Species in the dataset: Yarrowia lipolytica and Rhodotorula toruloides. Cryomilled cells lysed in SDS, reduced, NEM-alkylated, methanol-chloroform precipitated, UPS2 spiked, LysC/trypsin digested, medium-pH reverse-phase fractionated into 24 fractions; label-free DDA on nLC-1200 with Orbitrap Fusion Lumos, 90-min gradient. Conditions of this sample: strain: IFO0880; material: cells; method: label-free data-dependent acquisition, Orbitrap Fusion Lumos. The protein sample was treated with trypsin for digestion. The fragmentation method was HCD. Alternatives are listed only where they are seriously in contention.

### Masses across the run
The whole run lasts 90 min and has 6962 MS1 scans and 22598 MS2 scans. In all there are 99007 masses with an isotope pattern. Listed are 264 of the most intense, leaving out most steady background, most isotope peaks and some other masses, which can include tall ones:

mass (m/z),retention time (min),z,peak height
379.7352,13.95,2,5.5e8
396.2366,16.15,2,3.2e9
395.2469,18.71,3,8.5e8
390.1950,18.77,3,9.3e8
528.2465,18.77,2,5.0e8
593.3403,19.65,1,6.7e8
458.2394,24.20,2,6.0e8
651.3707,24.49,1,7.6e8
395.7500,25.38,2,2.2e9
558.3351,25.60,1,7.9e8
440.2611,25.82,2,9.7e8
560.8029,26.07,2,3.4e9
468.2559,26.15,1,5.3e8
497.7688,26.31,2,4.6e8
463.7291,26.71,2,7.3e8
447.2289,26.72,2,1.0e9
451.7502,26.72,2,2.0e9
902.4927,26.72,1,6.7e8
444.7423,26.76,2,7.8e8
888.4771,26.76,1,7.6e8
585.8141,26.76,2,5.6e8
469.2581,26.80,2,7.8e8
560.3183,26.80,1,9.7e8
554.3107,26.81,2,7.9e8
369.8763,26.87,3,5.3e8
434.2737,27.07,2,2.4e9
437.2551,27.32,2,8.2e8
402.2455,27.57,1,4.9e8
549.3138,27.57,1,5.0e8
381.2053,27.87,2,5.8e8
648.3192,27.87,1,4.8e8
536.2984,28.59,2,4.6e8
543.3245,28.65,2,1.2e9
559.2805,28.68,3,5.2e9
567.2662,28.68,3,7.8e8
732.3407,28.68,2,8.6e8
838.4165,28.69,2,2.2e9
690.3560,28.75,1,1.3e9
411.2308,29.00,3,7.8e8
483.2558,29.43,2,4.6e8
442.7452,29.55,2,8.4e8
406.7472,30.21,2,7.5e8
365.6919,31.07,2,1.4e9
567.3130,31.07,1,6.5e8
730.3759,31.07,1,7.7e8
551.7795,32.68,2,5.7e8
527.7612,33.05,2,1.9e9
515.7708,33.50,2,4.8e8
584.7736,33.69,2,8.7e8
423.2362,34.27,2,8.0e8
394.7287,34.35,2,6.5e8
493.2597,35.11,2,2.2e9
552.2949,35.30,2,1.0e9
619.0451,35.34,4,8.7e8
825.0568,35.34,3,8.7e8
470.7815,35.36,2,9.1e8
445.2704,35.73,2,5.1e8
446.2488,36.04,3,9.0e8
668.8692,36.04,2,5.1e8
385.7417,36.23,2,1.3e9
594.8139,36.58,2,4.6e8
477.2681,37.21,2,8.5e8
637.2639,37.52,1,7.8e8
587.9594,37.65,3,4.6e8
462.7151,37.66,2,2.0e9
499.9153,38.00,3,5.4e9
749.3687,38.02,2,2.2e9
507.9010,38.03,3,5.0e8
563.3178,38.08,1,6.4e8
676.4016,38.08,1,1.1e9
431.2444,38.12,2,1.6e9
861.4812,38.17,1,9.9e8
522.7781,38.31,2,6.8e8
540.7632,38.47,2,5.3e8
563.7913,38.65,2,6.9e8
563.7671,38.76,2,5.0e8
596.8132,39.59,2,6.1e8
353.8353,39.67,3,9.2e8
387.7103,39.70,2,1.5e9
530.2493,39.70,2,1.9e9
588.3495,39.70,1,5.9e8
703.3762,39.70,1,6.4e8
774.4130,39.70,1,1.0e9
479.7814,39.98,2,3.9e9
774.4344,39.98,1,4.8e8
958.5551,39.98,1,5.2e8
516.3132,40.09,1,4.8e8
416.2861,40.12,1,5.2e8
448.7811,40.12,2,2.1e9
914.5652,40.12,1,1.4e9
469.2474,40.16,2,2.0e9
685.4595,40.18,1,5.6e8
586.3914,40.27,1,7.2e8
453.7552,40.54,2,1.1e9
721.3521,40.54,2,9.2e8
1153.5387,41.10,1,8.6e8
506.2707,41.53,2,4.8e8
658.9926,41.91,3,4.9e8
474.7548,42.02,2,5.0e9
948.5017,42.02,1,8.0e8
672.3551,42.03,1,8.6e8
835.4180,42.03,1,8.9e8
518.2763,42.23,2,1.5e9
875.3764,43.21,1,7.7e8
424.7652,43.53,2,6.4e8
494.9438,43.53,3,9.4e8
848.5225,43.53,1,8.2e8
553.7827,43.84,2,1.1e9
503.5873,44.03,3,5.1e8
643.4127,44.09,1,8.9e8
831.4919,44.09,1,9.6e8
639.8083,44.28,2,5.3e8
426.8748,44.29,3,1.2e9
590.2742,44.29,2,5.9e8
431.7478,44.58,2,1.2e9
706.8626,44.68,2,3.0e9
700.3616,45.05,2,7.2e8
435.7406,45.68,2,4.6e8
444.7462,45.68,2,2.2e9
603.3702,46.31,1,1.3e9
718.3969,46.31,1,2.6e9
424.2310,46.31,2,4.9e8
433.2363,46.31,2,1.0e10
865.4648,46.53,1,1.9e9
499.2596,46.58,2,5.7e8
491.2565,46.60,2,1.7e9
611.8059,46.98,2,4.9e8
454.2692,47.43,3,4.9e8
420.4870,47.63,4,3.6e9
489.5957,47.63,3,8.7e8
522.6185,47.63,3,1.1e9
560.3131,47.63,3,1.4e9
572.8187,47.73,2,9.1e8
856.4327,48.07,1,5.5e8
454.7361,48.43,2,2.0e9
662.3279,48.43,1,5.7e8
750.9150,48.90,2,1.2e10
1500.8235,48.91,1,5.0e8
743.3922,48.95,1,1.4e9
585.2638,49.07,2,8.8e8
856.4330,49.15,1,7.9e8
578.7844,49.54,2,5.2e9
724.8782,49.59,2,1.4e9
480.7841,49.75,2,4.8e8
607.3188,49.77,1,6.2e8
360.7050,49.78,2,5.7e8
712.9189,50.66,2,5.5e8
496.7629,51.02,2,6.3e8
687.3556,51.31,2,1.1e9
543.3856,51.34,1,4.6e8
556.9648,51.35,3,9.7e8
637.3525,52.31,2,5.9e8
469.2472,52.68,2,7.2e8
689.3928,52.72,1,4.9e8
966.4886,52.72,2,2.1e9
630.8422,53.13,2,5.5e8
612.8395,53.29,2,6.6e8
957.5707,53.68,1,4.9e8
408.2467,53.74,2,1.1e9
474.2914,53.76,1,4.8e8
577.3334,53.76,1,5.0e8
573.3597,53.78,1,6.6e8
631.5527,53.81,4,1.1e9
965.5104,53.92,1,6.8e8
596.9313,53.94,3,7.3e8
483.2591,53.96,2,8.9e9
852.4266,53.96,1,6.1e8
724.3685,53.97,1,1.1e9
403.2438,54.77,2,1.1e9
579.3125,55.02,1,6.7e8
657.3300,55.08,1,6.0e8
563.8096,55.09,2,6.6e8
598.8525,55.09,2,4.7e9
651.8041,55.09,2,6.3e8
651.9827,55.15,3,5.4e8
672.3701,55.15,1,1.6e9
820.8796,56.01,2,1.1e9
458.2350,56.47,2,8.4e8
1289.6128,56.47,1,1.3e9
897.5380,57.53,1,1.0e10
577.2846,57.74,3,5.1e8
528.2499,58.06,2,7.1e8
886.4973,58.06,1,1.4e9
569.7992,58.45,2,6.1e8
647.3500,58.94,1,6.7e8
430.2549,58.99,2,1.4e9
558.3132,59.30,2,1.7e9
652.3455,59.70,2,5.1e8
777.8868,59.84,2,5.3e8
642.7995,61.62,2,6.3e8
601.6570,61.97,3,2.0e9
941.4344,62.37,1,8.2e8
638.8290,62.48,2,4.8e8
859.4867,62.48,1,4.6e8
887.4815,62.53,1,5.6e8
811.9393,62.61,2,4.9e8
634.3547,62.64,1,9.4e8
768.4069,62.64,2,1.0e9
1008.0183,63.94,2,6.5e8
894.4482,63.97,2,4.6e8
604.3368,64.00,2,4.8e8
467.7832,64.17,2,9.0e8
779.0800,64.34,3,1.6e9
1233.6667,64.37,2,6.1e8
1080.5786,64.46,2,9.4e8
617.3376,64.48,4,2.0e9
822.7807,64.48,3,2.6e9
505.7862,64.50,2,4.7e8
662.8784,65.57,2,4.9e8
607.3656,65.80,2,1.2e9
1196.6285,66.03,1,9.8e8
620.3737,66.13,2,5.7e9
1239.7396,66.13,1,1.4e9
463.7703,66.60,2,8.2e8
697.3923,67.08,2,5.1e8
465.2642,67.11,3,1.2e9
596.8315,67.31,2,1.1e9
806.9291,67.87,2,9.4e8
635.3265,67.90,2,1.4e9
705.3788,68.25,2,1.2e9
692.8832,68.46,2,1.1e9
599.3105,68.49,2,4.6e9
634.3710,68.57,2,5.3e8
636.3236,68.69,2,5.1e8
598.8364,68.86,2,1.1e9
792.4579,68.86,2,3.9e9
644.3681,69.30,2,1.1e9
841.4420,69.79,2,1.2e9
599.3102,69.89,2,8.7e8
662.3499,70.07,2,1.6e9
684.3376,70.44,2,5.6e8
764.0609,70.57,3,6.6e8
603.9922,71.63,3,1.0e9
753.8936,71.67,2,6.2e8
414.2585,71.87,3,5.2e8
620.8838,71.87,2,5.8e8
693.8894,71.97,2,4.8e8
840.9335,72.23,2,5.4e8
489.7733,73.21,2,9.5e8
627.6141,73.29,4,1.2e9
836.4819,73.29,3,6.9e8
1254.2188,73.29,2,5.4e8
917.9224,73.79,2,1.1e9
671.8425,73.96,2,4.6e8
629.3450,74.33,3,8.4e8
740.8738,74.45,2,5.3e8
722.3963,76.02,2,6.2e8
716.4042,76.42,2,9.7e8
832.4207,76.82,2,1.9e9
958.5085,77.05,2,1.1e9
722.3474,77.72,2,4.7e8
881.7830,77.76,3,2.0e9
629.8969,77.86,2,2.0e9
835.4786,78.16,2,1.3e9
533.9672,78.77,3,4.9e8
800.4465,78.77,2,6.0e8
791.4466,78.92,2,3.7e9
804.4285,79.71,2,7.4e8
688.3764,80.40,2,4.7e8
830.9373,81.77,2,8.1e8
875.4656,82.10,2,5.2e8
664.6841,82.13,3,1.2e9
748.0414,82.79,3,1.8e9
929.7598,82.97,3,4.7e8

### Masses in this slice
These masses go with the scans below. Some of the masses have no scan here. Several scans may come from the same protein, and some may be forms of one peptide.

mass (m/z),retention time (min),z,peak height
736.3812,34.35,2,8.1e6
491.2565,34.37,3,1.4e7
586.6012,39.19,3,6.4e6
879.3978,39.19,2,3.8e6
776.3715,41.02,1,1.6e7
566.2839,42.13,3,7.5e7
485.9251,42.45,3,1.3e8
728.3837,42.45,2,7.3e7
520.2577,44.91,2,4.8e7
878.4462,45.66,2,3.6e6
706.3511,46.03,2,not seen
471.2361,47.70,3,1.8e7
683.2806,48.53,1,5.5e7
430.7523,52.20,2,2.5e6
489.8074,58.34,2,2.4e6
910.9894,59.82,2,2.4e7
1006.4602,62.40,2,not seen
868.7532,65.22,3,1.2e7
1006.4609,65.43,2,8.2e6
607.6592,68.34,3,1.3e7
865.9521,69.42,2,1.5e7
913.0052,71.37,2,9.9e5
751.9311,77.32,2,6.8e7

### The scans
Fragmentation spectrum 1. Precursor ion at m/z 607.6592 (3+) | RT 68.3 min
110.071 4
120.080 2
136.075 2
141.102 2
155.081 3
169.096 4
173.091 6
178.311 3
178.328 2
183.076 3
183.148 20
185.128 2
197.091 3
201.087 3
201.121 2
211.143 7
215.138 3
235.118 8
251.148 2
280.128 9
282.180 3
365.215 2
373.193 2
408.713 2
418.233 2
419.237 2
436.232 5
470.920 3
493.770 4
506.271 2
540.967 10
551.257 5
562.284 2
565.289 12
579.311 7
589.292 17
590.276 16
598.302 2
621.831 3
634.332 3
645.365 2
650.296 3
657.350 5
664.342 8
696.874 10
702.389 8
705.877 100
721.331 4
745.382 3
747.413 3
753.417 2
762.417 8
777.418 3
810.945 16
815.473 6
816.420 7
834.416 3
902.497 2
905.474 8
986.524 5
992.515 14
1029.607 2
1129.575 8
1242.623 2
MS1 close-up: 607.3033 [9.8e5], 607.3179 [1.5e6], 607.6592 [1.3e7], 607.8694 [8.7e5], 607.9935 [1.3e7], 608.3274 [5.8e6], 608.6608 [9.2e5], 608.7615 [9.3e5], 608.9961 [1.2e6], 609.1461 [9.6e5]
Peak identities: 436.23 y3 +NFR, 551.26 y4 +D, 664.34 y5 +I, 777.42 y6 +I, 905.47 y8 +GA, 992.52 y9 +S, 1129.58 y10 +H, 565.29 y10^2, 621.83 y11^2 +I, 657.35 y12^2 +A, 705.88 y13^2 +P, 762.42 y14^2 +L, 810.95 y15^2 +P, 540.97 y15^3, 201.09 b2 +EA, 579.31 b6, 696.87 y13-18^2, 753.42 y14-18^2, 183.08 b2-18, 280.13 b3-18, 173.09 a2, 141.10 internal AP-28, 169.10 internal AP, 183.15 internal PL-28, 185.13 internal AI, 211.14 internal PL, 251.15 internal IH, 282.18 internal APL, 419.24 internal PAIH, 506.27 internal PAIHS, 110.07 imm. H, 120.08 imm. F
Peptide call: EAPLPAIHSGAIIDNFR, very strong
Protein: ornithine decarboxylase (RHTO0S_14e03378g, A0A061BDG6)

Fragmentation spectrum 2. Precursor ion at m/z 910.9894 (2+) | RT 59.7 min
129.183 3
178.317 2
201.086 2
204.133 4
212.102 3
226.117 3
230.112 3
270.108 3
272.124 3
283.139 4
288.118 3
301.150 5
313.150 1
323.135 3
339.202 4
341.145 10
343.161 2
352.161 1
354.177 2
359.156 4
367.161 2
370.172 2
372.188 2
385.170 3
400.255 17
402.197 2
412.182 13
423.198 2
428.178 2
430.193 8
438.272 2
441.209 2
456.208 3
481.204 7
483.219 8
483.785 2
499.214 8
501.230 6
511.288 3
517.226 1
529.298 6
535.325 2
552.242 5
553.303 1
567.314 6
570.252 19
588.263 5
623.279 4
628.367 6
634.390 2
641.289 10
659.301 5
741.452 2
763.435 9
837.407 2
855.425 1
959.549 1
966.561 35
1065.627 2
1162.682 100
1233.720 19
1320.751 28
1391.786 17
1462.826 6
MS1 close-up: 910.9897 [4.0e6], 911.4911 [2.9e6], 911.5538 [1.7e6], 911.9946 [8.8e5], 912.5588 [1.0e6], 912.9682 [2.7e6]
Peak identities: 1065.63 y9, 1162.68 y10 +P, 1233.72 y11 +A, 588.26 b6, 659.30 b7 +A, 570.25 b6-18, 641.29 b7-18, 354.18 internal QQP
Peptide call: TESGNVAPIPEILQQPK, weak
Protein: Uncharacterized protein (YALI1_B00133g, A0A1D8N5U4, Yarrowia lipolytica), if the peptide is right

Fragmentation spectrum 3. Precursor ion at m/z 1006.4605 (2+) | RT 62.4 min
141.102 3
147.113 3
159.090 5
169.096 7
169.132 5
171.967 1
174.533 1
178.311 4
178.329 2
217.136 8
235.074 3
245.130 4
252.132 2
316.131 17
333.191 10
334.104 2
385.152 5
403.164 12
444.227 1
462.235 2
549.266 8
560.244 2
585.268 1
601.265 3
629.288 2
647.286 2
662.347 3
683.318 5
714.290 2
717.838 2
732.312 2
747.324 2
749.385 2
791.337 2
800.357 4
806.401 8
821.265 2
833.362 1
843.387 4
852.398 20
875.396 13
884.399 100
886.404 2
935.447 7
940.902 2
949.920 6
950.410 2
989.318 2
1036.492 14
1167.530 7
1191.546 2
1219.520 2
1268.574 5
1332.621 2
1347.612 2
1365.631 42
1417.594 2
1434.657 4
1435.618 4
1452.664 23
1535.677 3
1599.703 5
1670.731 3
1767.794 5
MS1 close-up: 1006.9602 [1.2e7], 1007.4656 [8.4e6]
Peak identities: 147.11 y1 +K, 333.19 y2 +W, 462.24 y3 +E, 549.27 y4 +S, 662.35 y5 +I, 749.39 y6 +S, 806.40 y7 +G, 935.45 y8 +E, 1036.49 y9 +T, 1167.53 y10 +M, 1268.57 y11 +T, 1365.63 y12 +P, 683.32 y12^2, 1452.66 y13 +S, 1599.70 y14 +M[+15.9949], 800.36 y14^2, 1670.73 y15 +A, 1767.79 y16 +P, 884.40 y16^2, 949.92 y17^2 +M, 245.13 b2 +LM, 647.29 b6, 444.23 y3-18, 1347.61 y12-18, 1434.66 y13-18, 1435.62 y13-17, 717.84 y13-18^2, 791.34 y14-18^2, 852.40 y16-64^2, 875.40 y16-18^2, 940.90 y17-18^2, 217.14 a2, 141.10 internal PA-28, 169.10 internal PA, 235.07 internal M[+15.9949]S, 316.13 internal EW, 403.16 internal PAM[+15.9949]S, 601.27 internal PAM[+15.9949]SPT, 159.09 imm. W
Peptide call: LMPAM[+15.9949]SPTMTEGSISEWK, very strong
Protein: Pyruvate dehydrogenase X component (Rt10032_c24g6707, A0A511KQN4)

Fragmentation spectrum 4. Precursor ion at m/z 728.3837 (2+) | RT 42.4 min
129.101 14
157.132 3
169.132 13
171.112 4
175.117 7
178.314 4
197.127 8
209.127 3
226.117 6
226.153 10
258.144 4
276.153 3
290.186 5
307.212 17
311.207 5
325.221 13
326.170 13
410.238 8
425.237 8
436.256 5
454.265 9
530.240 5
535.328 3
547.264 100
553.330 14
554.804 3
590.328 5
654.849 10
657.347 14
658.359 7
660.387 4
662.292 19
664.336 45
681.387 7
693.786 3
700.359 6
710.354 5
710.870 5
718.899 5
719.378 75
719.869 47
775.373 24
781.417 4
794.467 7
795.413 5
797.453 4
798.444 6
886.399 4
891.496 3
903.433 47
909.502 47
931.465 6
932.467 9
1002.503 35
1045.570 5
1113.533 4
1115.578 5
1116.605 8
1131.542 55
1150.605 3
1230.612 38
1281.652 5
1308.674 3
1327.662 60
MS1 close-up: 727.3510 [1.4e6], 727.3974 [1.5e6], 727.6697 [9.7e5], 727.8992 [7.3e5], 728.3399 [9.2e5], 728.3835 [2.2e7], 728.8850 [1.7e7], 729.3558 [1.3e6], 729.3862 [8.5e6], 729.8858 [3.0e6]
Peak identities: 175.12 y1 +R, 547.26 y5, 662.29 y6 +D, 775.37 y7 +L, 903.43 y8 +Q, 1002.50 y9 +V, 1131.54 y10 +E, 1230.61 y11 +V, 1327.66 y12 +P, 664.34 y12^2, 226.15 b2 +KP, 325.22 b3 +V, 454.27 b4 +E, 553.33 b5 +V, 681.39 b6 +Q, 794.47 b7 +L, 909.50 b8 +D, 1150.61 b11 +GPS, 1281.65 b12 +M, 530.24 y5-17, 886.40 y8-17, 1113.53 y10-18, 209.13 b2-17, 307.21 b3-18, 436.26 b4-18, 535.33 b5-18, 891.50 b8-18, 1045.57 b10-18, 719.38 prec-18^2, 719.87 prec-17^2, 169.13 internal PV-28, 197.13 internal PV, 326.17 internal PVE, 425.24 internal PVEV
Peptide call: KPVEVQLDGPSMR, very strong
Protein: Pyruvate dehydrogenase X component (Rt10032_c24g6707, A0A511KQN4)

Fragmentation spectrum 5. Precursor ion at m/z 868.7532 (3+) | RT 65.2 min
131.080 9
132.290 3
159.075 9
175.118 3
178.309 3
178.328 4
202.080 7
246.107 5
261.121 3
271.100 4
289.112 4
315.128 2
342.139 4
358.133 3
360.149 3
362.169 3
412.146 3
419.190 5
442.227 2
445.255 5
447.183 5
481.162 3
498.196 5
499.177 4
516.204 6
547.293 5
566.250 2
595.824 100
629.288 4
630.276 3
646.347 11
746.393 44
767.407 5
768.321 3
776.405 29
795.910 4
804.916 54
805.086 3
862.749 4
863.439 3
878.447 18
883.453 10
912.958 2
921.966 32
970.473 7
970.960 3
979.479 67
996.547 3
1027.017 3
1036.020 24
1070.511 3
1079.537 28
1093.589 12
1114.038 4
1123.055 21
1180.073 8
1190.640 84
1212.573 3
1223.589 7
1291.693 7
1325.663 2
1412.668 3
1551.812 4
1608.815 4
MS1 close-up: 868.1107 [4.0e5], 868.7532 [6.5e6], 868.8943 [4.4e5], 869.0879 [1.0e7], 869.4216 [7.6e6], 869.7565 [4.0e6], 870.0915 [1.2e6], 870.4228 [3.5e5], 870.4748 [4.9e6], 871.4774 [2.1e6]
Peak identities: 175.12 y1 +R, 746.39 y6, 883.45 y7 +H, 442.23 y7^2, 1093.59 y9 +PL, 547.29 y9^2, 1190.64 y10 +P, 595.82 y10^2, 1291.69 y11 +T, 646.35 y11^2, 1551.81 y13 +PY, 776.41 y13^2, 1608.82 y14 +G, 804.92 y14^2, 878.45 y15^2 +F, 921.97 y16^2 +S, 979.48 y17^2 +D, 1036.02 y18^2 +I, 1079.54 y19^2 +S, 1123.06 y20^2 +S, 1180.07 y21^2 +N, 1223.59 y22^2 +S, 159.08 b2 +SA, 246.11 b3 +S, 360.15 b4 +N, 447.18 b5 +S, 767.41 y13-18^2, 795.91 y14-18^2, 912.96 y16-18^2, 970.47 y17-18^2, 970.96 y17-17^2, 1027.02 y18-18^2, 1114.04 y20-18^2, 342.14 b4-18, 516.20 b6-18, 629.29 b7-18, 630.28 b7-17, 131.08 a2, 419.19 a5, 862.75 prec-18^3, 202.08 internal SN, 261.12 internal PY, 289.11 internal SNS, 362.17 internal PYT, 445.26 internal PPLH
Peptide call: SASNSSIDSFGPYTPPLHPAQQFR, very strong
Protein: Proteophosphoglycan ppg4 (FGENESH: predicted gene_3.141, A0A0K3C804)

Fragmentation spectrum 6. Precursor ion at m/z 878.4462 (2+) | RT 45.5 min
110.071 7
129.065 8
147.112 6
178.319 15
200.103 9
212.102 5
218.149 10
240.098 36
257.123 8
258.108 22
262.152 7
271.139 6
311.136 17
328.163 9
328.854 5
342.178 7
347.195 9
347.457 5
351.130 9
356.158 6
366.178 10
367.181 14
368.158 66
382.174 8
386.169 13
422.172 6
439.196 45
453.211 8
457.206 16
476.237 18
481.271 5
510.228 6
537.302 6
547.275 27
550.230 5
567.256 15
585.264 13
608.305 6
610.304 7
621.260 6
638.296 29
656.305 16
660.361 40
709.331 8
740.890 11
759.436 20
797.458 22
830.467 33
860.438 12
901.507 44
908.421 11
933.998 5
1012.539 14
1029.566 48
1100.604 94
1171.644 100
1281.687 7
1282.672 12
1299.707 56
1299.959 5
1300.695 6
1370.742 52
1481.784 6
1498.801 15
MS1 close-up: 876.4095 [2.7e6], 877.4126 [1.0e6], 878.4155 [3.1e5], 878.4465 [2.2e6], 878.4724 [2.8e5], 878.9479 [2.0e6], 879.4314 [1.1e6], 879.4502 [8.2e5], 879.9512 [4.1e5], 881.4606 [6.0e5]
Peak identities: 147.11 y1 +K, 218.15 y2 +A, 347.20 y3 +E, 476.24 y4 +E, 547.28 y5 +A, 660.36 y6 +L, 759.44 y7 +V, 830.47 y8 +A, 901.51 y9 +A, 1029.57 y10 +Q, 1100.60 y11 +A, 1171.64 y12 +A, 1299.71 y13 +Q, 1370.74 y14 +A, 1498.80 y15 +Q, 258.11 b2 +EQ, 386.17 b3 +Q, 457.21 b4 +A, 585.26 b5 +Q, 656.31 b6 +A, 1012.54 y10-17, 1281.69 y13-18, 1282.67 y13-17, 1481.78 y15-17, 740.89 y15-18^2, 240.10 b2-18, 368.16 b3-18, 439.20 b4-18, 567.26 b5-18, 638.30 b6-18, 709.33 b7-18, 908.42 b9-18, 200.10 internal QA, 328.16 internal QQA, 342.18 internal AQAA
Peptide call: EQQAQAAQAAVLAEEAK, very strong
Protein: Proteophosphoglycan ppg4 (FGENESH: predicted gene_12.115, A0A0K3CKA1)

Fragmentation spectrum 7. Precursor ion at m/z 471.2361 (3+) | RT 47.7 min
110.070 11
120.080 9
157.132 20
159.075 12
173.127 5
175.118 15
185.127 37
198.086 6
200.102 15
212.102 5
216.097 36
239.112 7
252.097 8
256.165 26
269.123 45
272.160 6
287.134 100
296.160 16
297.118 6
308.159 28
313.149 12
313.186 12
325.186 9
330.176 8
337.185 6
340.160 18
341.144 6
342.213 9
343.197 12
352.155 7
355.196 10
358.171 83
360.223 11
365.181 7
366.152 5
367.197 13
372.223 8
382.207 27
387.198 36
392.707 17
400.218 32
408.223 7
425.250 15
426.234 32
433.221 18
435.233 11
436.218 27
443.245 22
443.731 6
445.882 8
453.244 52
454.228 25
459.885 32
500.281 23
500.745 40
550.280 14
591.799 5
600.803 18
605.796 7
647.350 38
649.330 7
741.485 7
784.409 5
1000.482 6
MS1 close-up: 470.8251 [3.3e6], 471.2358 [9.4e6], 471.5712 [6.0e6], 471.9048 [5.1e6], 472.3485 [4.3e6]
Peak identities: 175.12 y1 +R, 387.20 y3 +PD, 500.28 y4 +L, 647.35 y5 +F, 784.41 y6 +H, 392.71 y6^2, 1000.48 y8 +DT, 500.75 y8^2, 550.28 y9^2 +V, 600.80 y10^2 +T, 649.33 y11^2 +P, 433.22 y11^3, 212.10 b2 +NP, 313.15 b3 +T, 591.80 y10-18^2, 110.07 imm. H, 120.08 imm. F
Peptide call: NPTVDTHFLPDR, very strong
Protein: XAP5, circadian clock regulator-domain containing protein (AAT19DRAFT_16033, A0A2T0A5N5)

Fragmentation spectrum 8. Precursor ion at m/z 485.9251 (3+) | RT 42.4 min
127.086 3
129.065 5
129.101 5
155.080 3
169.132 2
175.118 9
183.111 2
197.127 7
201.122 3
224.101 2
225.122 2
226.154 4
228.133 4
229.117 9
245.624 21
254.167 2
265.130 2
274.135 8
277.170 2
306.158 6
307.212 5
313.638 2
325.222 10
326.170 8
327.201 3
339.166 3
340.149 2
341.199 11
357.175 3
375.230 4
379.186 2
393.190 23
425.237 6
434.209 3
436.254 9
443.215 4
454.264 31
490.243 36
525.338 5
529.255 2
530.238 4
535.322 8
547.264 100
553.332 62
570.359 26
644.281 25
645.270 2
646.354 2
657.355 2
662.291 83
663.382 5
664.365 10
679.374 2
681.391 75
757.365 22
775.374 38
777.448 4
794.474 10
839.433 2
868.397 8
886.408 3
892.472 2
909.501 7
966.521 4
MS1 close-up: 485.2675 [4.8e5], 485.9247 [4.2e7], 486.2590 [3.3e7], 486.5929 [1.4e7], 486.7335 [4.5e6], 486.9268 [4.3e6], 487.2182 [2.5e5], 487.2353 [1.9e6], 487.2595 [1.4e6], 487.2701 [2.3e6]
Same neutral mass as scan 4, in a different charge state and at about the same time. Shared peaks include that scan's b5, b6, b7, b8, y1, y5, y6 and y7.
Peak identities: 175.12 y1 +R, 306.16 y2 +M, 393.19 y3 +S, 490.24 y4 +P, 245.62 y4^2, 547.26 y5 +G, 274.14 y5^2, 662.29 y6 +D, 775.37 y7 +L, 226.15 b2 +KP, 325.22 b3 +V, 454.26 b4 +E, 553.33 b5 +V, 277.17 b5^2, 681.39 b6 +Q, 341.20 b6^2, 794.47 b7 +L, 909.50 b8 +D, 966.52 b9 +G, 529.26 y5-18, 530.24 y5-17, 265.13 y5-18^2, 644.28 y6-18, 645.27 y6-17, 757.37 y7-18, 379.19 y7-18^2, 886.41 y8-17, 443.22 y8-18^2, 307.21 b3-18, 436.25 b4-18, 535.32 b5-18, 663.38 b6-18, 664.37 b6-17, 777.45 b7-17, 892.47 b8-17, 525.34 a5, 127.09 internal GP-28, 155.08 internal GP, 169.13 internal PV-28, 197.13 internal PV, 201.12 internal VE-28, 228.13 internal VQ, 229.12 internal VE, 326.17 internal PVE, 339.17 internal EVQ-18, 357.18 internal EVQ, 425.24 internal PVEV
Peptide call: KPVEVQLDGPSMR, very strong
Protein: Pyruvate dehydrogenase X component (Rt10032_c24g6707, A0A511KQN4)

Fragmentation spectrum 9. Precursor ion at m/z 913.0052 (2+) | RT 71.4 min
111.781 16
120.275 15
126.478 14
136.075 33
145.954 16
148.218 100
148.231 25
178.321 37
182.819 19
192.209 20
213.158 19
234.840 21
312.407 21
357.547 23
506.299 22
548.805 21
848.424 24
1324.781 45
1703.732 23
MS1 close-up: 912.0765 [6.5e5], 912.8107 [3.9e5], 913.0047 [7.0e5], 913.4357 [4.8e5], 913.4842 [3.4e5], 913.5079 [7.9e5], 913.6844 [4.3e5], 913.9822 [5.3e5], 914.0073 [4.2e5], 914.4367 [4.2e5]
Peak identities: -
Peptide call: not identified

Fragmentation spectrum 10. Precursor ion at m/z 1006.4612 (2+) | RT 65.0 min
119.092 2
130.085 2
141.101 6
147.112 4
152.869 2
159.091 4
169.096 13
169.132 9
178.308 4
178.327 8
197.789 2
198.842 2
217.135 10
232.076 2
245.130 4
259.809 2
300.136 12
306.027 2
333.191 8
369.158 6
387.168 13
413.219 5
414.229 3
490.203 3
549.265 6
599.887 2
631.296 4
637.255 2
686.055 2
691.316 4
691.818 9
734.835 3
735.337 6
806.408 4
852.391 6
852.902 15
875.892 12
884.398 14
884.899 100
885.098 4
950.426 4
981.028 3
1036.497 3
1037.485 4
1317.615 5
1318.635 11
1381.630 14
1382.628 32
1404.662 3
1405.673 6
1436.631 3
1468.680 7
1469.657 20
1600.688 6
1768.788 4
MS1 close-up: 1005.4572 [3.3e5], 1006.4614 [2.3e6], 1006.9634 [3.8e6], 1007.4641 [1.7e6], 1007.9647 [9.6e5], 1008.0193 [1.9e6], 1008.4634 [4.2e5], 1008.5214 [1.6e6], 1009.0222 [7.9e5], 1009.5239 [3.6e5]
Same precursor as scan 3, but 3 min later. A modification may sit on another residue here, which would move the fragments between the two sites. Shared peaks include scan 3's b2, y1, y2, y4, y7, y9 and y16^2.
Peak identities: 147.11 y1 +K, 333.19 y2 +W, 549.27 y4 +SE, 806.41 y7 +GSI, 1036.50 y9 +TE, 1381.63 y12 +PTM[+15.9949], 691.32 y12^2, 1468.68 y13 +S, 734.84 y13^2, 884.40 y16^2 +PAM, 245.13 b2 +LM, 413.22 b4 +PA, 631.30 b6 +MS, 130.09 y1-17, 1404.66 y13-64, 875.89 y16-17^2, 217.14 a2, 300.14 internal MPA, 387.17 internal PAMS, 159.09 imm. W
Peptide call: LMPAMSPTM[+15.9949]TEGSISEWK, strong
Protein: Pyruvate dehydrogenase X component (Rt10032_c24g6707, A0A511KQN4)

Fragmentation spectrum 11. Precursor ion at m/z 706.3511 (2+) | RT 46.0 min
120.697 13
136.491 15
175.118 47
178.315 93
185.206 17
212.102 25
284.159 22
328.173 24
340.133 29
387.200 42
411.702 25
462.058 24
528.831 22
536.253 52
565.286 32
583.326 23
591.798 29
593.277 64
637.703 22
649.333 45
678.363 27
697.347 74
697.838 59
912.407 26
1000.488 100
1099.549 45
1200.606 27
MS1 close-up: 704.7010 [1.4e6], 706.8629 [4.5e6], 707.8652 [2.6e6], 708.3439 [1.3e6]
The same neutral mass as scan 7, in a different charge state, but 2 min earlier. The peaks in common include scan 7's b2, y1, y3, y8 and y11^2.
Peak identities: 175.12 y1 +R, 387.20 y3 +PD, 1000.49 y8, 1099.55 y9 +V, 1200.61 y10 +T, 649.33 y11^2 +P, 212.10 b2 +NP, 912.41 b8, 591.80 y10-18^2, 697.35 prec-18^2, 697.84 prec-17^2
Peptide call: NPTVDTHFLPDR, very strong
Protein: XAP5, circadian clock regulator-domain containing protein (AAT19DRAFT_16033, A0A2T0A5N5)

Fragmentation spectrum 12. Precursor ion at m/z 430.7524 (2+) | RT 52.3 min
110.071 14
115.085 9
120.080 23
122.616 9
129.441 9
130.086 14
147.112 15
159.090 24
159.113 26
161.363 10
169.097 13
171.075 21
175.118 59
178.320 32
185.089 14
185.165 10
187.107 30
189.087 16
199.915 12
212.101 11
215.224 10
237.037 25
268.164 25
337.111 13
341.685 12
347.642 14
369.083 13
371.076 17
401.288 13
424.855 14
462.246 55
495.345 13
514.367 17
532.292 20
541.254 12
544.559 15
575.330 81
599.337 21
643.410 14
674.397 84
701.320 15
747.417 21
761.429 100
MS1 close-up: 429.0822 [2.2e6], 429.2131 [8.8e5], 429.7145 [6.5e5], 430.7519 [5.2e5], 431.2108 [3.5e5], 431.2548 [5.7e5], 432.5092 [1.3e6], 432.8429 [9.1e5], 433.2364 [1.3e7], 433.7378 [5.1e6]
Peak identities: 175.12 y1 +R, 462.25 y3 +TW, 575.33 y4 +I, 674.40 y5 +V, 761.43 y6 +S, 187.11 b2 +VS, 169.10 b2-18, 268.16 b3-18, 159.11 a2, 159.09 imm. W
Peptide call: VSVITWR, strong
Protein: Decapping nuclease (Rt10032_c06g2885, A0A511KES1)

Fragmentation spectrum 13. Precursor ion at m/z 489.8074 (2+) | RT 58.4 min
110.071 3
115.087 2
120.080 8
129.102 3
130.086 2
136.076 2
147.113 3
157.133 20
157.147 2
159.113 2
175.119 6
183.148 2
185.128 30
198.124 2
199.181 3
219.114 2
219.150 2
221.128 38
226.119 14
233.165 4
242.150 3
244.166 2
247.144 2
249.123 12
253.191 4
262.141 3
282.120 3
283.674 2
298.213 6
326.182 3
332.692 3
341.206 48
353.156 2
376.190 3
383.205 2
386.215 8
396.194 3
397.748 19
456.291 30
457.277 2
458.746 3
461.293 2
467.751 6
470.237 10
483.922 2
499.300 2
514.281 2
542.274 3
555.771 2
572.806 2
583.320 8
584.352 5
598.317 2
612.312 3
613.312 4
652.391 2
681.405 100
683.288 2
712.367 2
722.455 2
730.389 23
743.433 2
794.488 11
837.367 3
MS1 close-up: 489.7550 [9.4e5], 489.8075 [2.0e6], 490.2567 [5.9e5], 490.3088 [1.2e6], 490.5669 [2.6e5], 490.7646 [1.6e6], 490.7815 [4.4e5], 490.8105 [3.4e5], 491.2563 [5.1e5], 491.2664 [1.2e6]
Peak identities: 175.12 y1 +R, 456.29 y4 +PLA, 584.35 y5 +Q, 681.41 y6 +P, 341.21 y6^2, 794.49 y7 +L, 397.75 y7^2, 185.13 b2 +AL, 298.21 b3 +L, 332.69 y6-17^2, 157.13 a2, 198.12 internal PQ-28, 226.12 internal PQ
Peptide call: ALLPQPLAR, very strong
Protein: Arrestin-like N-terminal domain-containing protein (AAT19DRAFT_8426, A0A2T0AH72)
Likely interfering peptide: TFFISGHAV [z=2] - 249.12 b2, 326.18 y3, 383.21 y4, 396.19 b3, 470.24 y5, 583.32 y6, 730.39 y7

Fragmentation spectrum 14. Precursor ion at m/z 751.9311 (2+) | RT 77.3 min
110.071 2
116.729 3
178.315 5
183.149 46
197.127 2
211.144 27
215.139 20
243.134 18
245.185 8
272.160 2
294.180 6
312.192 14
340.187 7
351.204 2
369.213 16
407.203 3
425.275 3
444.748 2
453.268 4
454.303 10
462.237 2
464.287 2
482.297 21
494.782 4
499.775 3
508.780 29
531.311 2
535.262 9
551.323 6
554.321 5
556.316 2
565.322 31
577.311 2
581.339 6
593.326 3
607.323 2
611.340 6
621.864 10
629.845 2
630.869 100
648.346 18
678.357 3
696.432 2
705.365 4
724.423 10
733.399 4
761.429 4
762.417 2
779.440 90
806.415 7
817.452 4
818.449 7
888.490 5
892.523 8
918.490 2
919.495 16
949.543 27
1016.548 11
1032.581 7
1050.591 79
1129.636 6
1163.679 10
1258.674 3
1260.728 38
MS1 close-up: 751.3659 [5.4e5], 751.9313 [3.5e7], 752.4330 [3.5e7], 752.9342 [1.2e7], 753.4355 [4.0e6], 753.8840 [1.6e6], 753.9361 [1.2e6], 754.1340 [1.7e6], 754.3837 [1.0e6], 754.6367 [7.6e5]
Peak identities: 245.19 y2 +LL, 581.34 y5 +HAQ, 779.44 y7 +PT, 892.52 y8 +I, 949.54 y9 +G, 1050.59 y10 +T, 1163.68 y11 +I, 1260.73 y12 +P, 630.87 y12^2, 243.13 b2 +LE, 340.19 b3 +P, 453.27 b4 +I, 554.32 b5 +T, 611.34 b6 +G, 724.42 b7 +I, 1258.67 b12, 629.85 b12^2, 761.43 y7-18, 762.42 y7-17, 1032.58 y10-18, 621.86 y12-18^2, 593.33 b6-18, 215.14 a2, 312.19 a3, 425.28 a4, 696.43 a7, 183.15 internal PI-28, 211.14 internal PI, 272.16 internal ITG, 369.21 internal PITG, 407.20 internal PTHA, 482.30 internal PITGI, 535.26 internal PTHAQ, 648.35 internal PTHAQL, 110.07 imm. H
Peptide call: LEPITGIPTHAQLL, very strong
Protein: Tubulin-folding cofactor B (FGENESH: predicted gene_16.106, A0A0K3CNL0)

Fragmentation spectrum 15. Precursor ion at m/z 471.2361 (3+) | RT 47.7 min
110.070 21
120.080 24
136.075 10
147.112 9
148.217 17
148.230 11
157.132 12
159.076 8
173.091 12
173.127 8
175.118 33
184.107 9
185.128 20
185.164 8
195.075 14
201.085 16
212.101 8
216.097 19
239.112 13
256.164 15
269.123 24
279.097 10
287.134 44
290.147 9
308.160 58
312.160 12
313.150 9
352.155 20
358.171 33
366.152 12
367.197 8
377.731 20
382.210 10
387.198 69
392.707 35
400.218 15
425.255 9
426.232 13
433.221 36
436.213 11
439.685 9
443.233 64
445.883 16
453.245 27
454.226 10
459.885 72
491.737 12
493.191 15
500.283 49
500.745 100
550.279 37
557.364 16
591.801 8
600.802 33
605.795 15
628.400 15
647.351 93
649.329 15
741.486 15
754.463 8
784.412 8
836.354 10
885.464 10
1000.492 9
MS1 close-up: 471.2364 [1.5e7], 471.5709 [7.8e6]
Same precursor as scan 7 and at about the same time. Shared peaks include scan 7's y6, y6^2, y8, y8^2, y9^2, y10^2, y11^2 and y11^3.
Peak identities: 175.12 y1 +R, 290.15 y2 +D, 387.20 y3 +P, 500.28 y4 +L, 647.35 y5 +F, 784.41 y6 +H, 392.71 y6^2, 885.46 y7 +T, 443.23 y7^2, 1000.49 y8 +D, 500.75 y8^2, 550.28 y9^2 +V, 600.80 y10^2 +T, 649.33 y11^2 +P, 433.22 y11^3, 212.10 b2 +NP, 313.15 b3 +T, 491.74 y8-18^2, 591.80 y10-18^2, 195.08 b2-17, 184.11 a2, 239.11 internal TH, 110.07 imm. H, 120.08 imm. F
Peptide call: NPTVDTHFLPDR, very strong
Protein: XAP5, circadian clock regulator-domain containing protein (AAT19DRAFT_16033, A0A2T0A5N5)

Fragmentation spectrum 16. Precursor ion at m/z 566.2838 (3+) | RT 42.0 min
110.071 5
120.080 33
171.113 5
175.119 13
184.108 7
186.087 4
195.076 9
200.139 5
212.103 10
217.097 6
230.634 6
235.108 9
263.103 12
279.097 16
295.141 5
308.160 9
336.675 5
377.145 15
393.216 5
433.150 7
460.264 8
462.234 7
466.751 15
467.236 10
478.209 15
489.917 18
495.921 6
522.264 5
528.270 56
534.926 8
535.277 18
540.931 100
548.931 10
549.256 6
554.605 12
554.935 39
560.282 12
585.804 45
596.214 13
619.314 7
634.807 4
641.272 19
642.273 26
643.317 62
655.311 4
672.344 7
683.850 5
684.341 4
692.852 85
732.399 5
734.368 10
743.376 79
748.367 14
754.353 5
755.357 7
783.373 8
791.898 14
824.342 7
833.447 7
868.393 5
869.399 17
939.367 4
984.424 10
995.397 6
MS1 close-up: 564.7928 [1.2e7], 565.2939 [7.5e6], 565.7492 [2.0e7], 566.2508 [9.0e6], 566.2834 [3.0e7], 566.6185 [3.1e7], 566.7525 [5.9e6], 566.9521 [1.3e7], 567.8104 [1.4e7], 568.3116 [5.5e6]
Relative to scan 11, this peptide measures about 285.14 Da heavier. The peaks in common include that scan's b2 and y1. Moved by the same mass, divided by the ion's charge: that scan's y3 to 672.34 (y5 here), y11^2 to 791.90 (y13^2 here).
Peak identities: 175.12 y1 +R, 460.26 y3 +RE, 230.63 y3^2, 672.34 y5 +PD, 336.68 y5^2, 393.22 y6^2 +L, 466.75 y7^2 +F, 535.28 y8^2 +H, 585.80 y9^2 +T, 643.32 y10^2 +D, 692.85 y11^2 +V, 462.23 y11^3, 743.38 y12^2 +T, 495.92 y12^3, 791.90 y13^2 +P, 528.27 y13^3, 212.10 b2 +NP, 655.31 y5-17, 634.81 y10-17^2, 683.85 y11-18^2, 684.34 y11-17^2, 734.37 y12-18^2, 195.08 b2-17, 295.14 b3-18, 184.11 a2, 560.28 prec-18^3, 110.07 imm. H, 120.08 imm. F
Peptide call: NPTVDTHFLPDRER, very strong
Protein: XAP5, circadian clock regulator-domain containing protein (AAT19DRAFT_16033, A0A2T0A5N5)

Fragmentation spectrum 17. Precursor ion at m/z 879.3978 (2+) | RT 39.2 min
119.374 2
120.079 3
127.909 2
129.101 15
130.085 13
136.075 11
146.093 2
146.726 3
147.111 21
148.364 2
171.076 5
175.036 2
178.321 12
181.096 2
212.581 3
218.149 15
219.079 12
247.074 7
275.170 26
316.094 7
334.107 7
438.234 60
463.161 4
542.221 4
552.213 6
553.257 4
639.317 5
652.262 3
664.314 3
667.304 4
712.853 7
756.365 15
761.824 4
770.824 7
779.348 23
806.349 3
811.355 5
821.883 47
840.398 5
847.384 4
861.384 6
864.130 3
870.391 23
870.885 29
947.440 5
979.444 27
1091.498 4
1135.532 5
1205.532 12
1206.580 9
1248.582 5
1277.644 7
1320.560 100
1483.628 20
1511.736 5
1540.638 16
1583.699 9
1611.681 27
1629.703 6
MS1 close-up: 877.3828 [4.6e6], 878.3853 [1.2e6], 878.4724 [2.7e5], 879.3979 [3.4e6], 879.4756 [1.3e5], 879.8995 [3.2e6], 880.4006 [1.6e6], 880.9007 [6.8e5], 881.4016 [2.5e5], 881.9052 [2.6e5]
Peak identities: 147.11 y1 +K, 218.15 y2 +A, 275.17 y3 +G, 438.23 y4 +Y, 553.26 y5 +D, 667.30 y6 +N, 811.36 y8 +GS, 979.44 y10 +PA, 1135.53 y11 +R, 1206.58 y12 +A, 1277.64 y13 +A, 639.32 y13^2, 712.85 y14^2 +F, 1511.74 y15 +S, 756.37 y15^2, 821.88 y16^2 +M, 247.07 b2 +DM, 334.11 b3 +S, 552.21 b5 +FA, 779.35 b7 +AR, 947.44 b9 +PA, 1091.50 b11 +GS, 1205.53 b12 +N, 1320.56 b13 +D, 1483.63 b14 +Y, 1540.64 b15 +G, 770.82 b15^2, 1611.68 b16 +A, 806.35 b16^2, 129.10 y1-18, 130.09 y1-17, 316.09 b3-18, 463.16 b4-18, 652.26 b13-17^2, 761.82 b15-18^2, 219.08 a2, 870.39 prec-18^2, 870.89 prec-17^2, 542.22 internal PAGSND, 120.08 imm. F, 136.08 imm. Y
Peptide call: DMSFAARPAGSNDYGAK, very strong
Protein: Two-component response regulator (Rt10032_c16g5746, A0A511KMX2)

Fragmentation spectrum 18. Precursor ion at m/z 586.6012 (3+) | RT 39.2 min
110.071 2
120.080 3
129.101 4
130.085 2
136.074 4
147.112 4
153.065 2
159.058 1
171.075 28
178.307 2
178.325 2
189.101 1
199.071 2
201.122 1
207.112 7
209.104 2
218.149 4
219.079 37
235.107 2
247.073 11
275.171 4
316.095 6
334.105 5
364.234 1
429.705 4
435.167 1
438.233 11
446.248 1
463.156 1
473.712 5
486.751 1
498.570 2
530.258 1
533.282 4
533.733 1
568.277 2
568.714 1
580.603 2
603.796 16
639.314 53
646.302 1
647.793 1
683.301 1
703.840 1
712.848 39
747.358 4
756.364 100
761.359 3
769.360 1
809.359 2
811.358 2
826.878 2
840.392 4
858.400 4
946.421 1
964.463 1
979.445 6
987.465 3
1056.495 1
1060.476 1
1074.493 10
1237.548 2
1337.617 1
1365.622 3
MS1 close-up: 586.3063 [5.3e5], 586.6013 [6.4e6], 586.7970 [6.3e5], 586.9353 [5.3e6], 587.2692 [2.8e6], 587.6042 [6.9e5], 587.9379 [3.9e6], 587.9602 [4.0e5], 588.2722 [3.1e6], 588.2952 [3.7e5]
Same neutral mass as scan 17, at another charge and at about the same time. The peaks in common include scan 17's y2, y3, y4, y8, y10, y13^2, y14^2 and y15^2.
Peak identities: 147.11 y1 +K, 218.15 y2 +A, 275.17 y3 +G, 438.23 y4 +Y, 811.36 y8, 979.45 y10 +PA, 568.28 y11^2 +R, 603.80 y12^2 +A, 639.31 y13^2 +A, 712.85 y14^2 +F, 756.36 y15^2 +S, 247.07 b2 +DM, 334.11 b3 +S, 129.10 y1-18, 130.09 y1-17, 201.12 y2-17, 703.84 y14-18^2, 747.36 y15-18^2, 316.10 b3-18, 219.08 a2, 580.60 prec-18^3, 207.11 internal SF-28, 235.11 internal SF, 446.25 internal FAAR, 120.08 imm. F, 136.07 imm. Y
Peptide call: DMSFAARPAGSNDYGAK, very strong
Protein: Two-component response regulator (Rt10032_c16g5746, A0A511KMX2)

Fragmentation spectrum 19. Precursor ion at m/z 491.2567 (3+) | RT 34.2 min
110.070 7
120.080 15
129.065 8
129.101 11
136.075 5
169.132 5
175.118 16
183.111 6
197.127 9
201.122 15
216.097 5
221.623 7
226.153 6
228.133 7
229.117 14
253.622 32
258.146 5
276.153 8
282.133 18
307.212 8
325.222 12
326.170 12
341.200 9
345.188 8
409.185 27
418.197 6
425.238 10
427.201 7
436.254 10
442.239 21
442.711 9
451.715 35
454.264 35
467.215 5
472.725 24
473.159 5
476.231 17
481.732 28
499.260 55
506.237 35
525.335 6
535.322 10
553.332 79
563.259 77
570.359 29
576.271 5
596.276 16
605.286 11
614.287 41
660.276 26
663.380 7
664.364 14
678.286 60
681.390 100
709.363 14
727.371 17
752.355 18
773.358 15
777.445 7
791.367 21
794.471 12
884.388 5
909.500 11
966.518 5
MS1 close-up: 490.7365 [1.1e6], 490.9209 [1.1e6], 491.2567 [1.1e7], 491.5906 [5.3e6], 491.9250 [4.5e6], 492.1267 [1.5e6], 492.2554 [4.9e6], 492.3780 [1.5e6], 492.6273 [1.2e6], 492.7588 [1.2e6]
Relative to scan 8, this peptide measures about 15.99 Da heavier. Shared peaks include that scan's b4, b5, b6, b6^2, b7, b8, b9 and y1. Moved by the same mass, divided by the ion's charge: scan 8's y3 to 409.19, y4 to 506.24, y4^2 to 253.62, y5 to 563.26, y5^2 to 282.13.
Peak identities: 175.12 y1 +R, 409.19 y3 +SM[+15.9949], 506.24 y4 +P, 253.62 y4^2, 563.26 y5 +G, 282.13 y5^2, 678.29 y6 +D, 791.37 y7 +L, 226.15 b2 +KP, 325.22 b3 +V, 454.26 b4 +E, 553.33 b5 +V, 681.39 b6 +Q, 341.20 b6^2, 794.47 b7 +L, 909.50 b8 +D, 966.52 b9 +G, 345.19 y3-64, 442.24 y4-64, 221.62 y4-64^2, 499.26 y5-64, 614.29 y6-64, 660.28 y6-18, 727.37 y7-64, 773.36 y7-18, 307.21 b3-18, 436.25 b4-18, 535.32 b5-18, 663.38 b6-18, 664.36 b6-17, 777.45 b7-17, 525.34 a5, 169.13 internal PV-28, 197.13 internal PV, 201.12 internal VE-28, 228.13 internal VQ, 229.12 internal VE, 326.17 internal PVE, 425.24 internal PVEV
Peptide call: KPVEVQLDGPSM[+15.9949]R, very strong
Protein: Pyruvate dehydrogenase X component (Rt10032_c24g6707, A0A511KQN4)

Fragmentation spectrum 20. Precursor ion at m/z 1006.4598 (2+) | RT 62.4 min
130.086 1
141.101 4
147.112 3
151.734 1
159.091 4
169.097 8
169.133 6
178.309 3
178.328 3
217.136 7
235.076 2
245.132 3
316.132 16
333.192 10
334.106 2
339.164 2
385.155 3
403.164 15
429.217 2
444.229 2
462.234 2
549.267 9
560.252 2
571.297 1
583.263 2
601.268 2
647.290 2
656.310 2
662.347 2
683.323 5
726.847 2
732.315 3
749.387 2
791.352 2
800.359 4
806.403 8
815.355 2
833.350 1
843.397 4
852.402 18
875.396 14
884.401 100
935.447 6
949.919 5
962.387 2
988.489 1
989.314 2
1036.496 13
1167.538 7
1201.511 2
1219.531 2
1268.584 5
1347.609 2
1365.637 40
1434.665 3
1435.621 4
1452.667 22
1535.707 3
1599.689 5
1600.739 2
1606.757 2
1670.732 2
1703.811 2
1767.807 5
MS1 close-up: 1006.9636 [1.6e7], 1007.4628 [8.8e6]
The same precursor as scan 3 and at about the same time. The peaks in common include that scan's y12^2, y13, y14, y14^2, y15, y16, y16^2 and y17^2.
Peak identities: 147.11 y1 +K, 333.19 y2 +W, 462.23 y3 +E, 549.27 y4 +S, 662.35 y5 +I, 749.39 y6 +S, 806.40 y7 +G, 935.45 y8 +E, 1036.50 y9 +T, 1167.54 y10 +M, 1268.58 y11 +T, 1365.64 y12 +P, 683.32 y12^2, 1452.67 y13 +S, 1599.69 y14 +M[+15.9949], 800.36 y14^2, 1670.73 y15 +A, 1767.81 y16 +P, 884.40 y16^2, 949.92 y17^2 +M, 245.13 b2 +LM, 560.25 b5 +PAM[+15.9949], 647.29 b6 +S, 130.09 y1-17, 444.23 y3-18, 1434.67 y13-18, 1535.71 y14-64, 791.35 y14-18^2, 852.40 y16-64^2, 875.40 y16-18^2, 217.14 a2, 141.10 internal PA-28, 169.10 internal PA, 235.08 internal M[+15.9949]S, 316.13 internal PAM[+15.9949], 403.16 internal SEW, 601.27 internal PAM[+15.9949]SPT, 159.09 imm. W
Peptide call: LMPAM[+15.9949]SPTMTEGSISEWK, very strong
Protein: Pyruvate dehydrogenase X component (Rt10032_c24g6707, A0A511KQN4)

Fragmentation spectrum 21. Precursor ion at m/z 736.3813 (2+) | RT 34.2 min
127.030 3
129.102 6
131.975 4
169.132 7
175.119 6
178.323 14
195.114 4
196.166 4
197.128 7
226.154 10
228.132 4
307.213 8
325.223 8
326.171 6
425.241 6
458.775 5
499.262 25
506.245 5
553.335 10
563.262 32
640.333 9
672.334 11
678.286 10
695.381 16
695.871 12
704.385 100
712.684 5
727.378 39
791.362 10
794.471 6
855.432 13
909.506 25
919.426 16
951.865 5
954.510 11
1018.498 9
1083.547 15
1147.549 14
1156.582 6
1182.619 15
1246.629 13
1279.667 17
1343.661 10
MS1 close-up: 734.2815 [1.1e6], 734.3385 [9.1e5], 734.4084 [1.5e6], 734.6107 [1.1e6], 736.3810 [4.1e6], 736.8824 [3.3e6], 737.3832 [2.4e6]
The same neutral mass as scan 19, at another charge and at about the same time. Shared peaks include scan 19's b5, b7, b8, y1, y4, y5, y6 and y7.
Peak identities: 175.12 y1 +R, 506.25 y4 +PSM[+15.9949], 563.26 y5 +G, 678.29 y6 +D, 791.36 y7 +L, 919.43 y8 +Q, 1018.50 y9 +V, 1147.55 y10 +E, 1246.63 y11 +V, 1343.66 y12 +P, 672.33 y12^2, 226.15 b2 +KP, 325.22 b3 +V, 553.34 b5 +EV, 794.47 b7 +QL, 909.51 b8 +D, 499.26 y5-64, 855.43 y8-64, 1083.55 y10-64, 1279.67 y12-64, 307.21 b3-18, 640.33 b12-18^2, 704.39 prec-64^2, 727.38 prec-18^2, 169.13 internal PV-28, 197.13 internal PV, 326.17 internal PVE, 425.24 internal PVEV
Peptide call: KPVEVQLDGPSM[+15.9949]R, very strong
Protein: Pyruvate dehydrogenase X component (Rt10032_c24g6707, A0A511KQN4)

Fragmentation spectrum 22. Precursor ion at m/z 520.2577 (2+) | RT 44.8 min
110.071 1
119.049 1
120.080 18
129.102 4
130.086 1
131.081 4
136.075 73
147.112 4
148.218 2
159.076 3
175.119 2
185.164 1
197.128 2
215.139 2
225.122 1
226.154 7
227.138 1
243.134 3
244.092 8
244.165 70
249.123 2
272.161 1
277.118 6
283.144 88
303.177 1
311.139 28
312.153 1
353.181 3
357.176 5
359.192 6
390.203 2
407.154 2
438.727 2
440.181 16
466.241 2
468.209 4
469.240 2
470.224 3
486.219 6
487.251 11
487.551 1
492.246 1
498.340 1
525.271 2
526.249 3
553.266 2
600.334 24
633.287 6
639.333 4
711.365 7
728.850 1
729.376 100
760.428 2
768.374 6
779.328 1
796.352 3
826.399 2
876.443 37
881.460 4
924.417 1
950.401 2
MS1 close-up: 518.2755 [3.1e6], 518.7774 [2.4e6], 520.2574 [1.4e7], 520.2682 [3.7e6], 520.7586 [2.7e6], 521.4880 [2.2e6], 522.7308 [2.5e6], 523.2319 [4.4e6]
Peak identities: 147.11 y1 +K, 244.17 y2 +P, 359.19 y3 +D, 487.25 y4 +Q, 600.33 y5 +I, 729.38 y6 +E, 876.44 y7 +F, 438.73 y7^2, 311.14 b2 +YF, 440.18 b3 +E, 553.27 b4 +I, 796.35 b6 +QD, 129.10 y1-18, 130.09 y1-17, 226.15 y2-18, 227.14 y2-17, 469.24 y4-18, 470.22 y4-17, 711.37 y6-18, 779.33 b6-17, 283.14 a2, 525.27 a4, 215.14 internal EI-28, 225.12 internal EI-18, 243.13 internal EI, 244.09 internal QD, 249.12 internal FE-28, 277.12 internal FE, 357.18 internal IQD, 390.20 internal FEI, 486.22 internal EIQD, 120.08 imm. F, 136.08 imm. Y
Peptide call: YFEIQDPK, very strong
Protein: coproporphyrinogen oxidase (AAT19DRAFT_14197, A0A2T0AAY9)

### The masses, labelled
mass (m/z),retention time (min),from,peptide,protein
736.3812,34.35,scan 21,KPVEVQLDGPSM[+15.9949]R,Pyruvate dehydrogenase X component (A0A511KQN4)
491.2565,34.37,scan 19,KPVEVQLDGPSM[+15.9949]R,Pyruvate dehydrogenase X component (A0A511KQN4)
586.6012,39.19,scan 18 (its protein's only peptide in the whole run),DMSFAARPAGSNDYGAK,Two-component response regulator (A0A511KMX2) (rests on one peptide)
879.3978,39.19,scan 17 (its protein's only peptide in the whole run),DMSFAARPAGSNDYGAK,Two-component response regulator (A0A511KMX2) (rests on one peptide)
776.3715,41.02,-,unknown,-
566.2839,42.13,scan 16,NPTVDTHFLPDRER,"XAP5, circadian clock regulator-domain containing protein (A0A2T0A5N5)"
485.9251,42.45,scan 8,KPVEVQLDGPSMR,Pyruvate dehydrogenase X component (A0A511KQN4)
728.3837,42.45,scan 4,KPVEVQLDGPSMR,Pyruvate dehydrogenase X component (A0A511KQN4)
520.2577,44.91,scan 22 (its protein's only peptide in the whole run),YFEIQDPK,coproporphyrinogen oxidase (A0A2T0AAY9) (rests on one peptide)
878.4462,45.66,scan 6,EQQAQAAQAAVLAEEAK,Proteophosphoglycan ppg4 (A0A0K3CKA1)
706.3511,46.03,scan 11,NPTVDTHFLPDR,"XAP5, circadian clock regulator-domain containing protein (A0A2T0A5N5)"
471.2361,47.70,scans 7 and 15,NPTVDTHFLPDR,"XAP5, circadian clock regulator-domain containing protein (A0A2T0A5N5)"
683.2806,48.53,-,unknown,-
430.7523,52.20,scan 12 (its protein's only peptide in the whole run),VSVITWR,Decapping nuclease (A0A511KES1) (rests on one peptide)
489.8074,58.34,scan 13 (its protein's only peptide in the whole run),ALLPQPLAR,Arrestin-like N-terminal domain-containing protein (A0A2T0AH72) (rests on one peptide)
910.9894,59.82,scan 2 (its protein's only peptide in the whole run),TESGNVAPIPEILQQPK (uncertain),"Uncharacterized protein (A0A1D8N5U4), if the peptide is right (rests on one peptide)"
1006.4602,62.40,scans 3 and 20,LMPAM[+15.9949]SPTMTEGSISEWK,Pyruvate dehydrogenase X component (A0A511KQN4)
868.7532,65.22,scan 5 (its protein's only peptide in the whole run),SASNSSIDSFGPYTPPLHPAQQFR,Proteophosphoglycan ppg4 (A0A0K3C804) (rests on one peptide)
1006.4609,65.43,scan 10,LMPAMSPTM[+15.9949]TEGSISEWK,Pyruvate dehydrogenase X component (A0A511KQN4)
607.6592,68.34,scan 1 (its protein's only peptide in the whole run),EAPLPAIHSGAIIDNFR,ornithine decarboxylase (A0A061BDG6) (rests on one peptide)
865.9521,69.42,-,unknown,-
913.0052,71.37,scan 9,unknown,-
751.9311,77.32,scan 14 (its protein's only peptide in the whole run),LEPITGIPTHAQLL,Tubulin-folding cofactor B (A0A0K3CNL0) (rests on one peptide)

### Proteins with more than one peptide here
- Scans 3, 4, 8, 10, 19, 20 and 21: 2 peptides of Pyruvate dehydrogenase X component (Rt10032_c24g6707, A0A511KQN4). These scans cover residues 39-56 and 245-257 of its 325 residues.
- Scans 7, 11, 15 and 16: 2 peptides of XAP5, circadian clock regulator-domain containing protein (AAT19DRAFT_16033, A0A2T0A5N5). These scans cover residues 147-160 of its 325 residues.